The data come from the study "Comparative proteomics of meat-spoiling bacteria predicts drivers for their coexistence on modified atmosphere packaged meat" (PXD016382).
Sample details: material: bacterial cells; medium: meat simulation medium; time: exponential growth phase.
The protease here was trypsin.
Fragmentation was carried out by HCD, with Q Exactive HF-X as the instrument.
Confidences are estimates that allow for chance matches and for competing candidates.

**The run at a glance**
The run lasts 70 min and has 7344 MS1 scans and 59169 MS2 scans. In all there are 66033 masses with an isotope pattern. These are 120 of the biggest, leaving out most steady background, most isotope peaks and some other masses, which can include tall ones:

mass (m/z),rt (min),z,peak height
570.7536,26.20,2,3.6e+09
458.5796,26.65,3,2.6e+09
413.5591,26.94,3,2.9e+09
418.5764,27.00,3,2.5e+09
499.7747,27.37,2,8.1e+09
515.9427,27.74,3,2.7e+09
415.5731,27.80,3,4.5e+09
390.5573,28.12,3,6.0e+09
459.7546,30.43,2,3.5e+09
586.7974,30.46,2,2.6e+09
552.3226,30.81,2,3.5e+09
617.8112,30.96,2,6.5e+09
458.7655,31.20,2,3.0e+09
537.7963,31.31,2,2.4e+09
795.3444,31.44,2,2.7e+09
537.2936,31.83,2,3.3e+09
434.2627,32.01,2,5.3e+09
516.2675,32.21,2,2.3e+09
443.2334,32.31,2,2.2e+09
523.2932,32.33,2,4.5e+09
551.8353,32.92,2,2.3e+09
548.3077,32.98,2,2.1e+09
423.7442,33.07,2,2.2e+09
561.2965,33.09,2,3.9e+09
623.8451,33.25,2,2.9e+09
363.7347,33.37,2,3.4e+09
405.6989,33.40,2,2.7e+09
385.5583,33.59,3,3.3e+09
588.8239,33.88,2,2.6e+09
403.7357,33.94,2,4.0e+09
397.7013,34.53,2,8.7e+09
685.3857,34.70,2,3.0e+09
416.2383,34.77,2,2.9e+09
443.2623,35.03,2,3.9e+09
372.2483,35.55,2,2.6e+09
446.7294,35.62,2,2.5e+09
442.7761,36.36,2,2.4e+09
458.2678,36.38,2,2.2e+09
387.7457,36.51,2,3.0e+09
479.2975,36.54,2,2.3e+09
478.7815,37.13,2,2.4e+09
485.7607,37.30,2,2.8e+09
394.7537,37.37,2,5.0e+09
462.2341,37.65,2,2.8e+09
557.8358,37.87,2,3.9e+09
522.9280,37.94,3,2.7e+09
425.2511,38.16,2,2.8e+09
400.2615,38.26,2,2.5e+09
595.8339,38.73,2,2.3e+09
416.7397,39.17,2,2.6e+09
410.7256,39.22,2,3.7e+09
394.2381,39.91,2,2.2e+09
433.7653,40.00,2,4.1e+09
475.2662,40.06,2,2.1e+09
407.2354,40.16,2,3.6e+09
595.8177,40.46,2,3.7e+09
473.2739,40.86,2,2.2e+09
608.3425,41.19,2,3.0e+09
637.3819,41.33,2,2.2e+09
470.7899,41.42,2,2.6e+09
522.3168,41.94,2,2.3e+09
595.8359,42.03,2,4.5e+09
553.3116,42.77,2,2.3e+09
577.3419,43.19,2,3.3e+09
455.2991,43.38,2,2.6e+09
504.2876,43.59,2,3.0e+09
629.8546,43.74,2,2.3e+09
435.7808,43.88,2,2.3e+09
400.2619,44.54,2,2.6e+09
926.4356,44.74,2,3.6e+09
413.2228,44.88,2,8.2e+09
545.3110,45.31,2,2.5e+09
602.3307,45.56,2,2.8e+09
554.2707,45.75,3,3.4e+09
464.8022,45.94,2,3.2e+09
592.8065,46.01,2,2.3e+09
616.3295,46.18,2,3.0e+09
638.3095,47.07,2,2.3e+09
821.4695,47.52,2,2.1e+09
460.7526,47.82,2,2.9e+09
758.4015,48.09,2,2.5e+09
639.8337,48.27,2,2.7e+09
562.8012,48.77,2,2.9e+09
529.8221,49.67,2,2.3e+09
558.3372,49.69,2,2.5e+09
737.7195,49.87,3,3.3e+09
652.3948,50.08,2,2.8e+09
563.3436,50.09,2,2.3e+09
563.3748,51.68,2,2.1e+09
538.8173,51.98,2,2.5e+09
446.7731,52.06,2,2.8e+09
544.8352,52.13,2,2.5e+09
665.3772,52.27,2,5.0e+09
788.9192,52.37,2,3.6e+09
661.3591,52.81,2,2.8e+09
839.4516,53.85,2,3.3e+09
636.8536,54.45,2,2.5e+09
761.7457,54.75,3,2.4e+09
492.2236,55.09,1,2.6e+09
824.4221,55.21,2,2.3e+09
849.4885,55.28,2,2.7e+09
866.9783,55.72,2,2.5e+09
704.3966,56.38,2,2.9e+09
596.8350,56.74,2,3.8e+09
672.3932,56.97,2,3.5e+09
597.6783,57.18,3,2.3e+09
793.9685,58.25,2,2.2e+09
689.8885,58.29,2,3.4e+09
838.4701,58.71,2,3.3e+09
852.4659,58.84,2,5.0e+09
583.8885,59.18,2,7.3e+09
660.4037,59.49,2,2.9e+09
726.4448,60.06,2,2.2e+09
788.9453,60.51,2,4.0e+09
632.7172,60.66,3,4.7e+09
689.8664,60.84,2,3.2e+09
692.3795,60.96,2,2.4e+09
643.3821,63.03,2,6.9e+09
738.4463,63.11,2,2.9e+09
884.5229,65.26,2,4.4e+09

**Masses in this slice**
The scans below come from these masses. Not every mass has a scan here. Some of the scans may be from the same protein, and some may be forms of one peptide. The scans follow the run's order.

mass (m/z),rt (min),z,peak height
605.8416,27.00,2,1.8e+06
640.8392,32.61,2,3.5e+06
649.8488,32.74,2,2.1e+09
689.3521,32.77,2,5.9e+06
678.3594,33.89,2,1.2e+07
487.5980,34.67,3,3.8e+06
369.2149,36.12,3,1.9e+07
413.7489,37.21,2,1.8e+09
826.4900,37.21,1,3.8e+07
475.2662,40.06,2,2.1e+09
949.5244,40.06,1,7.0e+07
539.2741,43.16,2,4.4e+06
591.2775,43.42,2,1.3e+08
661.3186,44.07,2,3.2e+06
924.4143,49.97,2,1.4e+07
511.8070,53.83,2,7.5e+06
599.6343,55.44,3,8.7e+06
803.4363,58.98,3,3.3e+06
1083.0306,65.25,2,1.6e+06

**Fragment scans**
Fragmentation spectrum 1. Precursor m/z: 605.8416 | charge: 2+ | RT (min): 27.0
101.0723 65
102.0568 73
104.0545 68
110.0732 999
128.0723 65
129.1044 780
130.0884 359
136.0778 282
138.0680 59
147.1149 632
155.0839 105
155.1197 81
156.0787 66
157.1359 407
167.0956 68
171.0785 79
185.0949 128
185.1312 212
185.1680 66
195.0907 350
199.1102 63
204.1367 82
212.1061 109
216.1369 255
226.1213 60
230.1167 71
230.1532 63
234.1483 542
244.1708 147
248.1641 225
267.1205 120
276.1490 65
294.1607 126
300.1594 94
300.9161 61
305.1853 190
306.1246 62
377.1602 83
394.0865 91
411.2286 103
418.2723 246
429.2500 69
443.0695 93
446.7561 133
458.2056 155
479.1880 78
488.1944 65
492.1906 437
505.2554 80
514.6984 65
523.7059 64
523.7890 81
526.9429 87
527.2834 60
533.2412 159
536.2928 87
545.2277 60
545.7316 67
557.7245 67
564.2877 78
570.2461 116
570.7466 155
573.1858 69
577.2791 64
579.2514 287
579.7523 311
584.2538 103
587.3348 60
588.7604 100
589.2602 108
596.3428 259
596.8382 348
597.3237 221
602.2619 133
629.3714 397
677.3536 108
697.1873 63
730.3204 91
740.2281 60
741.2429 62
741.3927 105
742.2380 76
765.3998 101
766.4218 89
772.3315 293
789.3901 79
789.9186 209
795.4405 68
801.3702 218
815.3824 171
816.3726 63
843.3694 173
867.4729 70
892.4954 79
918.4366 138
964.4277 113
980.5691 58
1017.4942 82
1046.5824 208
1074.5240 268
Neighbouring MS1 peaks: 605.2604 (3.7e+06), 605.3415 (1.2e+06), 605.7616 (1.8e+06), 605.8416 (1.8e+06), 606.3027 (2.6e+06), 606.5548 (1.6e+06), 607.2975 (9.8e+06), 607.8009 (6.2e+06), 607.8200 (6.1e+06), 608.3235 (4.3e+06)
Putative peptide: QTLTHPSGQLK selected as M+1
Posterior probability: 0.99
Protein: Pyruvate, phosphate dikinase (ppdK, A0A2X0QBX0)
Fragment assignments: 101.07 (a1) | 110.07 (Imm-H) | 129.10 (y1-H2O) | 130.09 (y1-NH3) | 147.11 (y1) | 212.11 (b2-H2O) | 230.12 (b2) | 564.29 (b5-NH3) | 629.37 (y6) | 765.40 (b7) | 867.47 (y8) | 980.57 (y9)

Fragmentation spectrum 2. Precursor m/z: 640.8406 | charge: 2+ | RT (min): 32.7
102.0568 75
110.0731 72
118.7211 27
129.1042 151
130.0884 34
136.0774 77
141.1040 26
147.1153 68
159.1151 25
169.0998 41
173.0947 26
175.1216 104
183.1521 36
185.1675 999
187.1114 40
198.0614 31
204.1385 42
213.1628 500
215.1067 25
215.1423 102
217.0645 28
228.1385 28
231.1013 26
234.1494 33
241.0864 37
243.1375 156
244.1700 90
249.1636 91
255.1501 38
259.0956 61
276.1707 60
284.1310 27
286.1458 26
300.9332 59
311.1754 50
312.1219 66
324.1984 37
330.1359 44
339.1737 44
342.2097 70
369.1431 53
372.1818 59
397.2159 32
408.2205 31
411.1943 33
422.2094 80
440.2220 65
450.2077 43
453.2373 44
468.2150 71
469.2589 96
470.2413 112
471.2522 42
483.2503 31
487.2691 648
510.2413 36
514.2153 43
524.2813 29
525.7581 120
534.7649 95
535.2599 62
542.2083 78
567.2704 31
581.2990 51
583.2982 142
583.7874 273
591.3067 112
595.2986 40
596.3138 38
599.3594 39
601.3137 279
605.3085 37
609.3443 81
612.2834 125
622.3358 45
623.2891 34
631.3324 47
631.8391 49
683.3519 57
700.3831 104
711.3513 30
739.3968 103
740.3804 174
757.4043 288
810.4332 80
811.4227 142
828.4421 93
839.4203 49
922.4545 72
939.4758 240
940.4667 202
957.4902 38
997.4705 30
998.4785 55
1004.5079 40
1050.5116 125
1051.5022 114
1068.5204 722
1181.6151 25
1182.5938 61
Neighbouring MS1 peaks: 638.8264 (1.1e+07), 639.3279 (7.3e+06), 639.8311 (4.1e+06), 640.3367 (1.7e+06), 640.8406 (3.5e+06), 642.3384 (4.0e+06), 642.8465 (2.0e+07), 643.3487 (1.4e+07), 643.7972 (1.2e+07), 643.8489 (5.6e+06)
Putative peptide: VLEE(-18.01)AGVNPNTR
Posterior probability: 0.65
Other contenders: VLE(-18.01)EAGVNPNTR, 0.25
The doubt is over which residue is modified.
Protein: Small ribosomal subunit protein uS13 (rpsM, A0A1D2JVK1)
Fragment assignments for the first candidate: 102.06 (Imm-E) | 175.12 (y1) | 185.17 (a2) | 213.16 (b2) | 215.14 (int LE-CO) | 228.14 (int AGV) | 241.09 (int EE(-18.01)) | 243.14 (int LE) | 276.17 (y2) | 311.18 (int VNP) | 312.12 (int EE(-18.01)A) | 324.20 (b3-H2O) | 339.17 (int E(-18.01)AGV) | 342.21 (b3) | 369.14 (int EE(-18.01)AG) | 453.24 (b4) | 469.26 (y4-H2O) | 470.24 (y9^2) | 487.27 (y4) | 524.28 (b5) | 525.76 (y10-H2O^2) | 534.76 (y10^2) | 581.30 (b6) | 583.30 (y5-H2O) | 591.31 (y11^2) | 601.31 (y5) | 631.84 (parent-H2O^2) | 683.35 (y6-NH3) | 700.38 (y6) | 739.40 (y7-H2O) | 740.38 (y7-NH3) | 757.40 (y7) | 810.43 (y8-H2O) | 811.42 (y8-NH3) | 828.44 (y8) | 922.45 (y9-NH3) | 939.48 (y9) | 1050.51 (y10-H2O) | 1051.50 (y10-NH3) | 1068.52 (y10) | 1181.62 (y11)

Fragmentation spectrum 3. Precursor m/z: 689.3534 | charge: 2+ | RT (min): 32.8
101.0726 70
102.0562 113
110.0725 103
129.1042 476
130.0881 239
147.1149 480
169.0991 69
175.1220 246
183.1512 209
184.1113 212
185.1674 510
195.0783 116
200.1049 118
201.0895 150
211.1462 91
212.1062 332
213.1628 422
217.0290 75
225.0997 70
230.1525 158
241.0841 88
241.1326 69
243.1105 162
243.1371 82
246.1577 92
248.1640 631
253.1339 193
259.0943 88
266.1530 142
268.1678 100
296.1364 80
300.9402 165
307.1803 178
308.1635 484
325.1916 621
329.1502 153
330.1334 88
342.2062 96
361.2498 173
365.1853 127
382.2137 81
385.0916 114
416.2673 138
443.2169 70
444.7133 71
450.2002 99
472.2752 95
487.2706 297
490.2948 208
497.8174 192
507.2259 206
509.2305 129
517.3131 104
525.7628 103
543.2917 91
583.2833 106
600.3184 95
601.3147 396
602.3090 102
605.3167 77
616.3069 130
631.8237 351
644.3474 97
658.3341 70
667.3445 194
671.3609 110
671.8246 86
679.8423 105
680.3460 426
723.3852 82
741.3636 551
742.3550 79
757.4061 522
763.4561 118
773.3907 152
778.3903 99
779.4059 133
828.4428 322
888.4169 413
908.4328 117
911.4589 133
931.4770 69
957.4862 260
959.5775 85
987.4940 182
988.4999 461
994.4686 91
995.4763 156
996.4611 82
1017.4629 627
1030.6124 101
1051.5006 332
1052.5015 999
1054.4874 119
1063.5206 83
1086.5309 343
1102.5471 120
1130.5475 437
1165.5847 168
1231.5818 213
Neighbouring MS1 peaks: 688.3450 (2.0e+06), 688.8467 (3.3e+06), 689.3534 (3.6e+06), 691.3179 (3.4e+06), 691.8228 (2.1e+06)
Putative peptide: TRD(+57.02)LTEDELTK
Posterior probability: 0.65
Other contenders: (+57.02)-TRDLTEDELTK, 0.05; none of these, 0.30
The doubt is over which residue is modified.
Protein: Small ribosomal subunit protein uS13 (rpsM, A0A1D2JVK1), if the peptide is right
Fragment assignments for the first candidate: 102.06 (Imm-E) | 129.10 (y1-H2O) | 130.09 (y1-NH3) | 147.11 (y1) | 230.15 (y2-H2O) | 241.13 (b2-NH3) | 248.16 (y2) | 361.25 (y3) | 444.71 (b7^2) | 490.29 (y4) | 509.23 (b8^2) | 543.29 (b4) | 605.32 (y5) | 616.31 (b10^2) | 644.35 (b5) | 680.35 (parent-H2O^2) | 773.39 (b6) | 888.42 (b7) | 931.48 (y8-NH3) | 1017.46 (b8) | 1102.55 (y9-H2O) | 1130.55 (b9)

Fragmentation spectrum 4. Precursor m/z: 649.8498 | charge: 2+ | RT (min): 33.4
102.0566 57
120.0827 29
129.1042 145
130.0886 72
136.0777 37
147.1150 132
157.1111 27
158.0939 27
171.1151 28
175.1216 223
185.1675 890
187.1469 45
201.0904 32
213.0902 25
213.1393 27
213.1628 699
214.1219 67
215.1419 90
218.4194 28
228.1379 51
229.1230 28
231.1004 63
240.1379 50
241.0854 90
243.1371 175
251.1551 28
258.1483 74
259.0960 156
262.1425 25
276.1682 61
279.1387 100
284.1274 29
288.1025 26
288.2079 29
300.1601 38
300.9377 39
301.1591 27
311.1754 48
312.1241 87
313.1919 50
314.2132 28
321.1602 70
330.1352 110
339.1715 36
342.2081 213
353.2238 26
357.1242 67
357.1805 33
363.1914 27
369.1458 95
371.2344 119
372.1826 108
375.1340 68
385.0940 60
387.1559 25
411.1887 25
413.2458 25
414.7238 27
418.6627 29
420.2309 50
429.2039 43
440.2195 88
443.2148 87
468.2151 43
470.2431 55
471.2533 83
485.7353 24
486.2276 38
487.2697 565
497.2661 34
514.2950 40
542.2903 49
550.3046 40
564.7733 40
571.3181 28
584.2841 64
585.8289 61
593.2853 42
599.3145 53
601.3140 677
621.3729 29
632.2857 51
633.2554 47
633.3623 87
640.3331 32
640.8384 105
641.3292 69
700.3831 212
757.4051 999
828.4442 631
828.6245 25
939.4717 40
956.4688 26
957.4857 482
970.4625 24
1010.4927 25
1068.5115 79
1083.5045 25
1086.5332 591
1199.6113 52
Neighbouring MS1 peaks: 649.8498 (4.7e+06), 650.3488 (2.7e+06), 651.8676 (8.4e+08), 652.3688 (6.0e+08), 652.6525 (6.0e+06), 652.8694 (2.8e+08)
Putative peptide: VLEEAGVNPNTR
Posterior probability: 0.99
Protein: Small ribosomal subunit protein uS13 (rpsM, A0A1D2JVK1)
Fragment assignments: 102.06 (Imm-E) | 157.11 (y1-H2O) | 158.09 (y1-NH3) | 175.12 (y1) | 185.17 (a2) | 201.09 (int EA) | 213.16 (b2) | 214.12 (int VN) | 215.14 (int LE-CO) | 228.14 (int AGV) | 231.10 (int EE-CO) | 241.09 (int EE-H2O) | 243.14 (int LE) | 259.10 (int EE) | 276.17 (y2) | 311.18 (int VNP) | 312.12 (int EEA-H2O) | 314.21 (a3) | 330.14 (int EEA) | 342.21 (b3) | 357.18 (int EAGV) | 372.18 (int LEE) | 387.16 (int EEAG) | 414.72 (y8^2) | 470.24 (y4-NH3) | 471.25 (b4) | 487.27 (y4) | 514.30 (a5) | 542.29 (b5) | 571.32 (a6) | 584.28 (y5-NH3) | 599.31 (b6) | 601.31 (y5) | 640.84 (parent-H2O^2) | 641.33 (parent-NH3^2) | 700.38 (y6) | 757.41 (y7) | 828.44 (y8) | 939.47 (y9-H2O) | 957.49 (y9) | 1086.53 (y10) | 1199.61 (y11)

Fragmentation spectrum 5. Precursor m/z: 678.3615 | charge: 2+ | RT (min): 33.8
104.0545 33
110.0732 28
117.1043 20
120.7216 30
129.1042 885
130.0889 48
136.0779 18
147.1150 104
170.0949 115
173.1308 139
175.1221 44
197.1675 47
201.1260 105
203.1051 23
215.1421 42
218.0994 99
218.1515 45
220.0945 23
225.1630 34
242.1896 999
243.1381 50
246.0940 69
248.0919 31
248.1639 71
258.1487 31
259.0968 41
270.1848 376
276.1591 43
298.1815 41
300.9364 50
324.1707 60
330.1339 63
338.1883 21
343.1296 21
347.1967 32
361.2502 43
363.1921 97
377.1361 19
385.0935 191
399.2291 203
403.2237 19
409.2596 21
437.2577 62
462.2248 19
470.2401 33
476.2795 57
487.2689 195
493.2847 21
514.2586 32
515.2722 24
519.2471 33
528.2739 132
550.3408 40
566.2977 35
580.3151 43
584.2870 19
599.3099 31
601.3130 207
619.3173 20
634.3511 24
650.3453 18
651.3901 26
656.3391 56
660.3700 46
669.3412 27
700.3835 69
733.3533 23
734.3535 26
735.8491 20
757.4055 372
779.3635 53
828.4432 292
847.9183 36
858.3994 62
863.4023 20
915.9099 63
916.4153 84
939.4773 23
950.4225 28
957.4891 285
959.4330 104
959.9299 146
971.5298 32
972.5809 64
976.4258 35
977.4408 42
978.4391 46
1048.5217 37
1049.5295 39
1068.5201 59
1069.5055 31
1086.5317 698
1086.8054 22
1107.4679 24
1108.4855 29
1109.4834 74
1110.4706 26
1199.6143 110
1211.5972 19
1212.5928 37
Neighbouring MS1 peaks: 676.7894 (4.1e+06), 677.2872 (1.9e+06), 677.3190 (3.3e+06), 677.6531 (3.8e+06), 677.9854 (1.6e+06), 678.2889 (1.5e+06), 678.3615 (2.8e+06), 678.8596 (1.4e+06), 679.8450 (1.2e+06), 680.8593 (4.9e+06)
Relative to scan 4, the neutral mass is about 57.02 Da heavier. The peaks in common include scan 4's y4, y5, y6, y7, y8, y9, y10 and y11. Shifted by that mass: that scan's b2 to 270.18, b3 to 399.23, b4 to 528.27, b5 to 599.31, b6 to 656.34.
Putative peptide: (+57.02)-VLEEAGVNPNTR
Posterior probability: 0.80
Other contenders: none of these, 0.20
Protein: Small ribosomal subunit protein uS13 (rpsM, A0A1D2JVK1), if the peptide is right
Fragment assignments: 129.10 (a1) | 175.12 (y1) | 215.14 (int LE-CO) | 242.19 (a2) | 243.14 (int LE) | 259.10 (int EE) | 270.18 (b2) | 330.13 (int EEA) | 399.23 (b3) | 470.24 (y4-NH3) | 487.27 (y4) | 528.27 (b4) | 584.29 (y5-NH3) | 599.31 (b5) | 601.31 (y5) | 656.34 (b6) | 700.38 (y6) | 757.41 (y7) | 828.44 (y8) | 939.48 (y9-H2O) | 957.49 (y9) | 1068.52 (y10-H2O) | 1069.51 (y10-NH3) | 1086.53 (y10) | 1199.61 (y11)

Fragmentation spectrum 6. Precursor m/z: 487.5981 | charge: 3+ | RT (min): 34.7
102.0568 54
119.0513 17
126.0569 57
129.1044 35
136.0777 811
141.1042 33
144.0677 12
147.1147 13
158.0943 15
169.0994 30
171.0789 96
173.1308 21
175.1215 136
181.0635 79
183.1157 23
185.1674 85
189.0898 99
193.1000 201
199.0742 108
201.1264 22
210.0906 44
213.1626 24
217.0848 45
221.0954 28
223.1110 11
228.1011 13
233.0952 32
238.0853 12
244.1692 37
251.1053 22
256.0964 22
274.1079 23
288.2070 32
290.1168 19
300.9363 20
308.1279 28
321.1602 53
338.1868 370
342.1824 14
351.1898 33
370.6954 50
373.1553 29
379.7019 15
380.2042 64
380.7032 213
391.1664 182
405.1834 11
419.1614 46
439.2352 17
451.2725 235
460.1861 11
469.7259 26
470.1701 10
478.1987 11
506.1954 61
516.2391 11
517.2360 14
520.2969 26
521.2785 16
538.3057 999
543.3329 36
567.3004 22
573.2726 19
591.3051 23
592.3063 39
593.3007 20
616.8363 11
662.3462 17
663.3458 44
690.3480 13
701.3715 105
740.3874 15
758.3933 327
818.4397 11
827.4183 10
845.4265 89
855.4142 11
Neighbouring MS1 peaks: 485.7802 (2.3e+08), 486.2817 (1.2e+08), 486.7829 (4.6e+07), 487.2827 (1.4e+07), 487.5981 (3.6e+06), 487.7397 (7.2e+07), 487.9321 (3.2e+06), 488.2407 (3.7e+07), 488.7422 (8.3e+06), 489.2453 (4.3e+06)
Putative peptide: EVVDTVKTEGDLR
Posterior probability: 0.90
Protein: Small ribosomal subunit protein uS13 (rpsM, A0A1D2JVK1)
Fragment assignments: 102.06 (a1) | 158.09 (y1-NH3) | 175.12 (y1) | 201.13 (a2) | 288.21 (y2) | 567.30 (y10^2) | 616.84 (y11^2) | 690.35 (y6) | 818.44 (y7)
Likely co-fragmented peptide: ESGYSIYR (2+), giving 217.08 (b2) | 274.11 (b3) | 338.19 (y2) | 451.27 (y3) | 538.31 (y4) | 701.37 (y5) | 758.39 (y6) | 845.43 (y7)

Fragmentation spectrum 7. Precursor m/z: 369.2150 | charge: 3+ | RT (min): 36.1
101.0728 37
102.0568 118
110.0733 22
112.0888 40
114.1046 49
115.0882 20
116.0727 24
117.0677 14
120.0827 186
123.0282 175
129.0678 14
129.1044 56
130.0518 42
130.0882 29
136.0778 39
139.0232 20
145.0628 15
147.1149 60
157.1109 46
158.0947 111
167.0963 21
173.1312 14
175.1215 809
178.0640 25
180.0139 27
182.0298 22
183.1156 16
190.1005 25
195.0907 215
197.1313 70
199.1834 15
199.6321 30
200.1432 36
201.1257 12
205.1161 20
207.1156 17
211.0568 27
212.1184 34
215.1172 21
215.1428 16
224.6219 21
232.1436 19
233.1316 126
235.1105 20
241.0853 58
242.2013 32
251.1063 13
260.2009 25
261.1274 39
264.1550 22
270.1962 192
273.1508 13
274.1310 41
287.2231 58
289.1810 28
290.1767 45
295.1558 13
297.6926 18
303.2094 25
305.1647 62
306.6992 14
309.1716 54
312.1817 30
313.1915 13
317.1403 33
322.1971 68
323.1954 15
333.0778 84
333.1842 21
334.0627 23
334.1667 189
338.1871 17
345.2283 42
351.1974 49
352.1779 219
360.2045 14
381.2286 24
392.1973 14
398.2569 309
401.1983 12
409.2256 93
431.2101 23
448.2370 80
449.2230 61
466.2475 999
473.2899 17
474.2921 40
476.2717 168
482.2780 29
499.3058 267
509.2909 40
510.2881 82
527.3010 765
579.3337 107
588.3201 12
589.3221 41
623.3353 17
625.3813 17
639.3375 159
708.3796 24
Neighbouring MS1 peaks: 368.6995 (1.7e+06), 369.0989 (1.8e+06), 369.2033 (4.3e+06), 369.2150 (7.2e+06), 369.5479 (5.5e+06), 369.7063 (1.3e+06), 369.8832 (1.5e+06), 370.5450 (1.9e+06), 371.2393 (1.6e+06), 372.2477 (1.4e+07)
Putative peptide: RLQEIGSFR
Posterior probability: 0.99
Protein: Small ribosomal subunit protein uS13 (rpsM, A0A1D2JVK1)
Fragment assignments: 101.07 (Imm-Q) | 102.06 (Imm-E) | 112.09 (Imm-R-NH3) | 117.07 (int GS-CO) | 120.08 (Imm-F) | 145.06 (int GS) | 157.11 (y1-H2O) | 158.09 (y1-NH3) | 175.12 (y1) | 199.63 (b3^2) | 205.12 (y3^2) | 207.12 (int SF-CO) | 224.62 (y4-H2O^2) | 235.11 (int SF) | 242.20 (a2) | 264.16 (b4^2) | 270.20 (b2) | 305.16 (y2-NH3) | 312.18 (b5-NH3^2) | 381.23 (b3-NH3) | 392.20 (y3-NH3) | 398.26 (b3) | 409.23 (y3) | 448.24 (y4-H2O) | 449.22 (y4-NH3) | 466.25 (y4) | 499.31 (a4) | 509.29 (b4-H2O) | 527.30 (b4) | 579.33 (y5) | 708.38 (y6)

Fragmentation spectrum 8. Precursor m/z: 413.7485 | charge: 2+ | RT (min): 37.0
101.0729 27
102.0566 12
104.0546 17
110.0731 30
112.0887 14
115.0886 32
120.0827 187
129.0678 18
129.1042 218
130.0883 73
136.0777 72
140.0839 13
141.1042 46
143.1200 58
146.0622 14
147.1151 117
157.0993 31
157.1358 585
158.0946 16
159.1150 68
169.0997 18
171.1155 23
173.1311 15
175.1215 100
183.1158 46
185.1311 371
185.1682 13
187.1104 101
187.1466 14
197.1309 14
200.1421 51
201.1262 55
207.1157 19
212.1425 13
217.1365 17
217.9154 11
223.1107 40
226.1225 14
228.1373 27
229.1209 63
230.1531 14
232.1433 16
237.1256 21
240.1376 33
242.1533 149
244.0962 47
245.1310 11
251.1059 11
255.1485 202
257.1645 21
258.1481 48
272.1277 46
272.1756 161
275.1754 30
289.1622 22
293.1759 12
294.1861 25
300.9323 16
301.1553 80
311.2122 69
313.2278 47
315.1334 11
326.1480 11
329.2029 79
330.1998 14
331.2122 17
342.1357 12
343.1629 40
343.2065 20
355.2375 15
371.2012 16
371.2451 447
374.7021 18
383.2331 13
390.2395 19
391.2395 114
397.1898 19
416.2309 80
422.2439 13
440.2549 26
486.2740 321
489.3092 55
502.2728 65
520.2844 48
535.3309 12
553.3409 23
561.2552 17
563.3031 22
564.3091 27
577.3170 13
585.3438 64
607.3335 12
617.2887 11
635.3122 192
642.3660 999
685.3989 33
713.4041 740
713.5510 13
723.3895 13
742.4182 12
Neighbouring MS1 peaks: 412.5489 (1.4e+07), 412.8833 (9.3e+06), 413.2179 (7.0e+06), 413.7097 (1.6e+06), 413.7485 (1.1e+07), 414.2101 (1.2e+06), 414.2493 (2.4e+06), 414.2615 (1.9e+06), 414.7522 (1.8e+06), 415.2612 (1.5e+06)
Putative peptide: IAGVDVPR
Posterior probability: 0.99
Protein: Small ribosomal subunit protein uS13 (rpsM, A0A1D2JVK1)
Fragment assignments: 101.07 (int AG-CO) | 112.09 (Imm-R-NH3) | 129.07 (int AG) | 129.10 (int GV-CO) | 157.10 (int GV) | 157.14 (a2) | 158.09 (y1-NH3) | 175.12 (y1) | 185.13 (b2) | 197.13 (int VP) | 228.14 (int AGV) | 242.15 (b3) | 255.15 (y2-NH3) | 272.13 (int GVD) | 272.18 (y2) | 293.18 (y5^2) | 371.25 (y3) | 486.27 (y4) | 585.34 (y5) | 642.37 (y6) | 713.40 (y7)
Likely co-fragmented peptide: TSHAYLFSGPR (3+), giving 326.15 (b3) | 397.19 (b4) | 416.23 (y4) | 563.30 (y5)

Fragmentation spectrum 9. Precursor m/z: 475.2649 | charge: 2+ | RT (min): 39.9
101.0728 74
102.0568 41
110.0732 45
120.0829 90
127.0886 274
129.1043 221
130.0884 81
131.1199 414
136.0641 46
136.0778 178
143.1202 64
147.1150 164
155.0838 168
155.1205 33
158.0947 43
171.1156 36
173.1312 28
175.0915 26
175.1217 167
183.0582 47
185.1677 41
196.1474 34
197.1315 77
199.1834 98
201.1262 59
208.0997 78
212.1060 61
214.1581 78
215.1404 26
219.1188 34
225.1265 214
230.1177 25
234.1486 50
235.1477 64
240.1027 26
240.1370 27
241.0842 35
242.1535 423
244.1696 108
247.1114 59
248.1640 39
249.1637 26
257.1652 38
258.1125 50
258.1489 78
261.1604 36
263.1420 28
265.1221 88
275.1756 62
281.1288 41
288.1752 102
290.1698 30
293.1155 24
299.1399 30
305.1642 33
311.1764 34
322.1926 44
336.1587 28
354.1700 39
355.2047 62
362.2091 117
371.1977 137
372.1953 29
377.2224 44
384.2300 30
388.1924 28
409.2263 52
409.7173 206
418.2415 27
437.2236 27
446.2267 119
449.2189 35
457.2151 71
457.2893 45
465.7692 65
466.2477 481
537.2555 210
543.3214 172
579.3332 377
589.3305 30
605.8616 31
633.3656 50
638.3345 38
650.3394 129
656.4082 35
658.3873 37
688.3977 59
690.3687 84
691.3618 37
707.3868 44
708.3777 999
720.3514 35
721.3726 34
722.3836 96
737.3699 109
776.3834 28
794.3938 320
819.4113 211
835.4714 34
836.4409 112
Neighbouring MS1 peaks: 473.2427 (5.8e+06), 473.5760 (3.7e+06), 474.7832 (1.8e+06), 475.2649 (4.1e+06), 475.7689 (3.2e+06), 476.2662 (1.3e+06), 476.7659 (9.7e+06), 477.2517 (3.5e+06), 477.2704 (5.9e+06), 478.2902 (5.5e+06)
Relative to scan 7, the neutral mass is about 156.11 Da lighter. The peaks in common include scan 7's y1, y3, y4, y5 and y6. Moved by the same mass: that scan's b3 to 242.15 (b2 here), b4 to 371.20 (b3 here).
Putative peptide: LQEIGSFR
Posterior probability: 0.99
Protein: Small ribosomal subunit protein uS13 (rpsM, A0A1D2JVK1)
Fragment assignments: 101.07 (Imm-Q) | 102.06 (Imm-E) | 120.08 (Imm-F) | 143.12 (int IG-CO) | 158.09 (y1-NH3) | 171.12 (int IG) | 175.12 (y1) | 214.16 (a2) | 225.13 (b2-NH3) | 230.12 (int QE-CO) | 240.10 (int QE-H2O) | 240.14 (int IGS-H2O) | 242.15 (b2) | 258.11 (int QE) | 258.15 (int IGS) | 290.17 (y5^2) | 305.16 (y2-NH3) | 322.19 (y2) | 354.17 (b3-NH3) | 371.20 (b3) | 409.23 (y3) | 409.72 (y7-H2O^2) | 449.22 (y4-NH3) | 466.25 (y4) | 579.33 (y5) | 690.37 (y6-H2O) | 708.38 (y6) | 819.41 (y7-NH3) | 836.44 (y7)

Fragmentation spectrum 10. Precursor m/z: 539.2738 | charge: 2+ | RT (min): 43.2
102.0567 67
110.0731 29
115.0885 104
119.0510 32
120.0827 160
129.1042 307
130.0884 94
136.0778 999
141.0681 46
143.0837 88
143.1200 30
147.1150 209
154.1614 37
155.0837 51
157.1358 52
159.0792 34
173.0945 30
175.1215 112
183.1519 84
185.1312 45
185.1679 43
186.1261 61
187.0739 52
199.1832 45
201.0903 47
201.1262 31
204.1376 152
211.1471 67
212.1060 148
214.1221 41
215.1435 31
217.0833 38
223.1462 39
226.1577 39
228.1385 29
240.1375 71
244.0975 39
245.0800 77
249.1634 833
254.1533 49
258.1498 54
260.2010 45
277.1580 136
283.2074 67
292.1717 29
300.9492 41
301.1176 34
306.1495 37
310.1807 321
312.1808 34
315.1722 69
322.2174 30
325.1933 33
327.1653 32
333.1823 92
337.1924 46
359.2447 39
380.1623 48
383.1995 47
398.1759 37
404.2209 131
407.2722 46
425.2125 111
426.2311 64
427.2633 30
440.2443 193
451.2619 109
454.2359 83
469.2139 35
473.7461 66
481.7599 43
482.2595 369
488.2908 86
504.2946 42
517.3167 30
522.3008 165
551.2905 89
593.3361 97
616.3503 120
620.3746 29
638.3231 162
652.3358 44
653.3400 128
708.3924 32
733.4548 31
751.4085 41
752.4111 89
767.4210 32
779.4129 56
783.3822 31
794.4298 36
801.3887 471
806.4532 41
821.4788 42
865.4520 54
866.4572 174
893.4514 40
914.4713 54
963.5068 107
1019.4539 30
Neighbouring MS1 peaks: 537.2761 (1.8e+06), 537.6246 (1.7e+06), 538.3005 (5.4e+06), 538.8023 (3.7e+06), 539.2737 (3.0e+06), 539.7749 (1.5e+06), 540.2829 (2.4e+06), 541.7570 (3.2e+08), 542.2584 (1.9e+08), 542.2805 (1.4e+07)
Putative peptide: YIYSFAEGK
Posterior probability: 0.99
Protein: Pyruvate, phosphate dikinase (ppdK, A0A2X0QBX0)
Fragment assignments: 102.06 (Imm-E) | 120.08 (Imm-F) | 129.10 (y1-H2O) | 130.09 (y1-NH3) | 136.08 (Imm-Y) | 147.12 (y1) | 186.13 (y2-H2O) | 204.14 (y2) | 249.16 (a2) | 277.16 (b2) | 306.15 (int SFA) | 315.17 (y3-H2O) | 333.18 (y3) | 398.18 (int YSF) | 404.22 (y4) | 469.21 (int YSFA) | 551.29 (y5) | 638.32 (y6) | 783.38 (y7-H2O) | 801.39 (y7) | 914.47 (y8)
Likely co-fragmented peptide: LPNVNIDYK (2+), giving 211.15 (b2) | 310.18 (y2) | 325.19 (b3) | 425.21 (y3) | 652.34 (y5) | 751.41 (y6) | 865.45 (y7)

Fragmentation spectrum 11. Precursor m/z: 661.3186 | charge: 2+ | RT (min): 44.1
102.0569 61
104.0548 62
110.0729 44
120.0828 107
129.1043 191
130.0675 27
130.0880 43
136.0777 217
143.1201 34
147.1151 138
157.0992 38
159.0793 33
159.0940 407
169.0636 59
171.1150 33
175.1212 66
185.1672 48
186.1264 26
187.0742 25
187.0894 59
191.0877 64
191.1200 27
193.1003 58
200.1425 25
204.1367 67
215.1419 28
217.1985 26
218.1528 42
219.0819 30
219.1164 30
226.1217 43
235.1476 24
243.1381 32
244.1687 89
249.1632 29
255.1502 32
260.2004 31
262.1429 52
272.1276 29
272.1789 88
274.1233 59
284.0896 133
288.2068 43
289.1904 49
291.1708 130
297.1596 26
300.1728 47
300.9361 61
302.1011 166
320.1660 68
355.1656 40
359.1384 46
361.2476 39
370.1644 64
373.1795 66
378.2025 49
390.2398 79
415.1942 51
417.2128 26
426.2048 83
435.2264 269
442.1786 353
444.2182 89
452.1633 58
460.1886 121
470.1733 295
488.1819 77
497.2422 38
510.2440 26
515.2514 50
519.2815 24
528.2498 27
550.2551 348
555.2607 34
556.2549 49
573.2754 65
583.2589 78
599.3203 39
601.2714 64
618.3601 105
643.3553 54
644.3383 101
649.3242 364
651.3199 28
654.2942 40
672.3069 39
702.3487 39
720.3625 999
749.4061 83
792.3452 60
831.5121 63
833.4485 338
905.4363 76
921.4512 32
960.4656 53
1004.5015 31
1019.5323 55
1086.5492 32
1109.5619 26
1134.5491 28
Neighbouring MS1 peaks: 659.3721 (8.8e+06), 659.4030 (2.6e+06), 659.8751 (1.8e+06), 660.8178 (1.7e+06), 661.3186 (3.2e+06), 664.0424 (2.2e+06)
Putative peptide: EGDWLAVDGSSGK selected as M+1
Posterior probability: 0.99
Protein: Pyruvate, phosphate dikinase (ppdK, A0A2X0QBX0)
Fragment assignments: 102.06 (a1) | 129.10 (y1-H2O) | 130.09 (y1-NH3) | 143.12 (int AV-CO) | 147.12 (y1) | 159.08 (a2) | 159.09 (Imm-W) | 169.06 (b2-H2O) | 171.12 (int AV) | 186.13 (y2-H2O) | 187.07 (b2) | 204.14 (y2) | 272.13 (int VDG) | 272.18 (int WL-CO) | 284.09 (b3-H2O) | 291.17 (y3) | 300.17 (int WL) | 302.10 (b3) | 359.14 (int GDW) | 378.20 (y4) | 417.21 (y5-H2O) | 435.23 (y5) | 460.19 (a4) | 470.17 (b4-H2O) | 488.18 (b4) | 550.26 (y6) | 573.28 (a5) | 583.26 (b5-H2O) | 601.27 (b5) | 649.32 (y7) | 654.29 (b6-H2O) | 672.31 (b6) | 702.35 (y8-H2O) | 720.36 (y8) | 833.45 (y9) | 1019.53 (y10) | 1134.55 (y11)

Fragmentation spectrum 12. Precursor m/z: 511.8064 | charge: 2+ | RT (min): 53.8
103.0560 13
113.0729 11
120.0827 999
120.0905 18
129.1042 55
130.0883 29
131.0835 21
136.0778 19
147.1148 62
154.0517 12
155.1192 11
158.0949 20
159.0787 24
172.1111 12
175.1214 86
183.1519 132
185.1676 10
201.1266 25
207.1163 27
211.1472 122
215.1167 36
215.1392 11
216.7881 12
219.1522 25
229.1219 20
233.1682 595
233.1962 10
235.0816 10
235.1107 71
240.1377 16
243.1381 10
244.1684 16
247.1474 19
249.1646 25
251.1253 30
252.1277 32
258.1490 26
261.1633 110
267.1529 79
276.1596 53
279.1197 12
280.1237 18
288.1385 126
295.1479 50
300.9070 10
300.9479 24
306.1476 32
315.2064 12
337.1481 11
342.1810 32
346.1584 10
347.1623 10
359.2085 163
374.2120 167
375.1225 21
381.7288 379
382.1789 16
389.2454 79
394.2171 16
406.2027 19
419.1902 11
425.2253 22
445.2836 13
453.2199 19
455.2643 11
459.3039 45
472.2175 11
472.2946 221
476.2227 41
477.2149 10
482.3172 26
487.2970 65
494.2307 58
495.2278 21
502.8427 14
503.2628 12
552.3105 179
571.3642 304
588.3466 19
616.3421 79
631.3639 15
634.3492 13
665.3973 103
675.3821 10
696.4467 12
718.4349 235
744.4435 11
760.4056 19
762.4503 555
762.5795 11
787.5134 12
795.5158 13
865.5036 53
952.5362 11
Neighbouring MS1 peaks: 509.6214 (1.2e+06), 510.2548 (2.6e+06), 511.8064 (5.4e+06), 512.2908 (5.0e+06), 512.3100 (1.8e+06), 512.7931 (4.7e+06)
Putative peptide: FLPLYLEK
Posterior probability: 0.99
Protein: Pyruvate, phosphate dikinase (ppdK, A0A2X0QBX0)
Fragment assignments: 120.08 (Imm-F) | 129.10 (y1-H2O) | 130.09 (y1-NH3) | 136.08 (Imm-Y) | 147.11 (y1) | 183.15 (int LP-CO) | 211.15 (int LP) | 233.17 (a2) | 243.14 (int LE) | 258.15 (y2-H2O) | 261.16 (b2) | 276.16 (y2) | 374.21 (int PLY) | 381.73 (y6^2) | 389.25 (y3) | 406.20 (int YLE) | 487.30 (int LPLY) | 552.31 (y4) | 616.34 (int PLYLE) | 665.40 (y5) | 744.44 (y6-H2O) | 762.45 (y6)
Likely co-fragmented peptide: ASFFVLPSR (2+), giving 159.08 (b2) | 175.12 (y1) | 306.15 (b3) | 359.21 (y3) | 453.22 (b4) | 472.29 (y4) | 571.36 (y5) | 718.43 (y6) | 865.50 (y7) | 952.54 (y8)

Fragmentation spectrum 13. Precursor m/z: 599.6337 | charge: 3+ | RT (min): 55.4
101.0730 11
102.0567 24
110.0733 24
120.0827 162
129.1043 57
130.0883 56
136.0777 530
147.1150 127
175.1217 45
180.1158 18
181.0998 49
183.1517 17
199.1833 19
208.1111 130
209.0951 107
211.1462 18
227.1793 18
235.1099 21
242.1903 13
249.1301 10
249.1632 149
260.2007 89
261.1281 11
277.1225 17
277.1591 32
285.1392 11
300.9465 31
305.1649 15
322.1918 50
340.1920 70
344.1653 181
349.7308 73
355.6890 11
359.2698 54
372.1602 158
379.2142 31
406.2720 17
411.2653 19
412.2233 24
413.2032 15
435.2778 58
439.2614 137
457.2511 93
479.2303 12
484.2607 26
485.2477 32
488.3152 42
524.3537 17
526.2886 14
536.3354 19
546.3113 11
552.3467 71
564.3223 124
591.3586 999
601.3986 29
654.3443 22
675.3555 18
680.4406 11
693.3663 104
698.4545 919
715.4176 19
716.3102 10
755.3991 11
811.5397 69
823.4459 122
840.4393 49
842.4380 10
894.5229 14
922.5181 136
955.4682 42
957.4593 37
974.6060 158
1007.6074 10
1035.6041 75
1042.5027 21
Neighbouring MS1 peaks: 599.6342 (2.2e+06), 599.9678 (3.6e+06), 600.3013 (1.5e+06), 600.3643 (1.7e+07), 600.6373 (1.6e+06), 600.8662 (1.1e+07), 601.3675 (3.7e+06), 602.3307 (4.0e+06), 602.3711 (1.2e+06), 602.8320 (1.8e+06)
Putative peptide: LQHFQTSDFEELFR
Posterior probability: 0.90
Protein: Pyruvate, phosphate dikinase (ppdK, A0A2X0QBX0)
Fragment assignments: 101.07 (Imm-Q) | 102.06 (Imm-E) | 110.07 (Imm-H) | 120.08 (Imm-F) | 175.12 (y1) | 305.16 (y2-NH3) | 322.19 (y2) | 379.21 (b3) | 413.20 (b7-NH3^2) | 435.28 (y3) | 479.23 (b8^2) | 526.29 (b4) | 546.31 (y4-H2O) | 564.32 (y4) | 654.34 (b5) | 675.36 (y5-H2O) | 693.37 (y5) | 755.40 (b6) | 840.44 (y6) | 955.47 (y7) | 957.46 (b8) | 1042.50 (y8)

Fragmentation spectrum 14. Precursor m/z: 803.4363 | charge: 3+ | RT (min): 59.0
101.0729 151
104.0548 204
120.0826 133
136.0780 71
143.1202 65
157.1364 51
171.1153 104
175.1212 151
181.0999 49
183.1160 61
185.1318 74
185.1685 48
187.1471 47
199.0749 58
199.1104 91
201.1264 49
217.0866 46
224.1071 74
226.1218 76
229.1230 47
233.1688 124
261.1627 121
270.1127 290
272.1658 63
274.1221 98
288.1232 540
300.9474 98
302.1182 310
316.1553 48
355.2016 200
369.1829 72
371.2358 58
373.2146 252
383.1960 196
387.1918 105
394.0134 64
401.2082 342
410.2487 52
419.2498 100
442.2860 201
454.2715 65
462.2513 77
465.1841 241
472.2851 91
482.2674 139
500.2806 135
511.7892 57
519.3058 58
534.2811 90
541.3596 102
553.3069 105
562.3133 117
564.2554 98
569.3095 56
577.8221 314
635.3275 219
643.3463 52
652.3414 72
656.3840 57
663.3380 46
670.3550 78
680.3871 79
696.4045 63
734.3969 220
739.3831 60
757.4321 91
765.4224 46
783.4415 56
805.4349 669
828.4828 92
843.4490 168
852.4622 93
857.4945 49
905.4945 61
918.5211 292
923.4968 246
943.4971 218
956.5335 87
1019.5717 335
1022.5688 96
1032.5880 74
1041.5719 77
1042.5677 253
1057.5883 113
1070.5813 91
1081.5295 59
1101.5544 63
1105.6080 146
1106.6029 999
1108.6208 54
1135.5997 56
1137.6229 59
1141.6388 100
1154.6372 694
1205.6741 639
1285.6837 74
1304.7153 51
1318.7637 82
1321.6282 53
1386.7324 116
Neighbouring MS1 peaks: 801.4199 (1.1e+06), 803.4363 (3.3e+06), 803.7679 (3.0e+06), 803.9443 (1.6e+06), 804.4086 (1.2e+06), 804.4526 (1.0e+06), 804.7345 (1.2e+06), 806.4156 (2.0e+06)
Putative peptide: TPQPISDLAVTMPTIYTEFKR
Posterior probability: 0.99
Protein: Pyruvate, phosphate dikinase (ppdK, A0A2X0QBX0)
Fragment assignments: 101.07 (Imm-Q) | 104.05 (Imm-M) | 120.08 (Imm-F) | 136.08 (Imm-Y) | 171.12 (a2) | 175.12 (y1) | 181.10 (b2-H2O) | 199.11 (b2) | 272.17 (int AVT) | 316.16 (int ISD) | 387.19 (int SDLA) | 519.31 (b5-H2O) | 562.31 (y4-NH3) | 569.31 (y9-NH3^2) | 577.82 (y9^2) | 643.35 (y10^2) | 680.39 (y5) | 734.40 (y12-H2O^2) | 843.45 (y6) | 852.46 (b8) | 905.49 (b9-H2O) | 923.50 (b9) | 956.53 (y7) | 1022.57 (b10) | 1041.57 (y18^2) | 1057.59 (y8) | 1105.61 (b11-H2O) | 1137.62 (y9-NH3) | 1154.64 (y9) | 1285.68 (y10) | 1386.73 (y11)

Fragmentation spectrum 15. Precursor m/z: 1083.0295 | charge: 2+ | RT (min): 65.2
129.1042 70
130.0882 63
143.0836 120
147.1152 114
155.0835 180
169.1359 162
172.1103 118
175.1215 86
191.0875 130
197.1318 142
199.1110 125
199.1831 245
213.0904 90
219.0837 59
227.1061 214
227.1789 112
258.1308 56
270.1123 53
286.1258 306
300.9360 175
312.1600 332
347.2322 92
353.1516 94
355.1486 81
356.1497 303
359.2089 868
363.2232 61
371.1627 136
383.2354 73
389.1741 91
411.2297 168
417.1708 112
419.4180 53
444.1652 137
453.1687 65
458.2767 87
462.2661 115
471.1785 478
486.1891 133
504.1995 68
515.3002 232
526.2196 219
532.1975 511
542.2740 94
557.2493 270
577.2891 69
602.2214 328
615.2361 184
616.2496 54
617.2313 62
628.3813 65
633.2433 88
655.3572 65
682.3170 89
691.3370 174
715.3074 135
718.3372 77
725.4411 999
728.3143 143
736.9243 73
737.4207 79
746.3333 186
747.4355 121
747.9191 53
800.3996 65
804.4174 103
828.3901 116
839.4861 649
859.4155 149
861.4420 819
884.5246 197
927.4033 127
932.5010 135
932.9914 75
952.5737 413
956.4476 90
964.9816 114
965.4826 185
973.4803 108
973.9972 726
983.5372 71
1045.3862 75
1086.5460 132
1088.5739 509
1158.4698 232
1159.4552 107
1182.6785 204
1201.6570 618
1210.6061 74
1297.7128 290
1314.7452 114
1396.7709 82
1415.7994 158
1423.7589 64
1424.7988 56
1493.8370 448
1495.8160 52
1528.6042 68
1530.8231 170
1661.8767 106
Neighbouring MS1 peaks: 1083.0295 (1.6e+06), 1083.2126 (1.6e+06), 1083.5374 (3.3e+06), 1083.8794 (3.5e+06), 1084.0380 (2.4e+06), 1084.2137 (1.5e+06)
Putative peptide: SMPGMMDTILNIGLNDDTVK
Posterior probability: 0.99
Protein: Pyruvate, phosphate dikinase (ppdK, A0A2X0QBX0)
Fragment assignments: 129.10 (y1-H2O) | 130.09 (y1-NH3) | 147.12 (y1) | 191.09 (a2) | 219.08 (b2) | 286.13 (int MPG) | 347.23 (y3) | 355.15 (b4-H2O) | 417.17 (int MPGM) | 462.27 (y4) | 486.19 (b5-H2O) | 504.20 (b5) | 532.20 (int PGMMD) | 577.29 (y5) | 617.23 (b6-H2O) | 633.24 (int PGMMDT) | 691.34 (y6) | 804.42 (y7) | 861.44 (y8) | 964.98 (y18-H2O^2) | 965.48 (y18-NH3^2) | 974.00 (y18^2) | 1088.57 (y10) | 1201.66 (y11) | 1297.71 (y12-NH3) | 1314.75 (y12) | 1415.80 (y13) | 1530.82 (y14) | 1661.88 (y15)

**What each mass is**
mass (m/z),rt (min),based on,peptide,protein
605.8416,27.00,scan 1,QTLTHPSGQLK selected as M+1,ppdK
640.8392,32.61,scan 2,VLEE(-18.01)AGVNPNTR (site uncertain),rpsM
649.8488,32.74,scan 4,VLEEAGVNPNTR,rpsM
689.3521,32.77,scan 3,TRD(+57.02)LTEDELTK (uncertain),"rpsM, if the peptide is right"
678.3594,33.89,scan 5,(+57.02)-VLEEAGVNPNTR (uncertain),"rpsM, if the peptide is right"
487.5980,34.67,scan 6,EVVDTVKTEGDLR,rpsM
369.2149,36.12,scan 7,RLQEIGSFR,rpsM
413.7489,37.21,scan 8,IAGVDVPR,rpsM
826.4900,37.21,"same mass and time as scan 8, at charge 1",IAGVDVPR,rpsM
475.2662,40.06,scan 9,LQEIGSFR,rpsM
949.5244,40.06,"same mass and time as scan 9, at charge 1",LQEIGSFR,rpsM
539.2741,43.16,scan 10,YIYSFAEGK,ppdK
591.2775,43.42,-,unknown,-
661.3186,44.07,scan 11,EGDWLAVDGSSGK selected as M+1,ppdK
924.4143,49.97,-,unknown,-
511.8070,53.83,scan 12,FLPLYLEK,ppdK
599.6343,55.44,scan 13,LQHFQTSDFEELFR,ppdK
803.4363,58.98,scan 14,TPQPISDLAVTMPTIYTEFKR,ppdK
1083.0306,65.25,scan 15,SMPGMMDTILNIGLNDDTVK,ppdK

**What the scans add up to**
- Scans 1, 10, 11, 12, 13, 14 and 15: 7 peptides of Pyruvate, phosphate dikinase (ppdK, A0A2X0QBX0). These scans cover residues 4-12, 98-117, 286-306, 480-503, 593-606 and 783-790 of its 877 residues.
- Scans 2, 4, 6, 7, 8 and 9: 5 peptides of Small ribosomal subunit protein uS13 (rpsM, A0A1D2JVK1). These scans cover residues 4-11, 33-44, 58-70 and 79-87 of its 121 residues. Scans 3 and 5 may belong here too.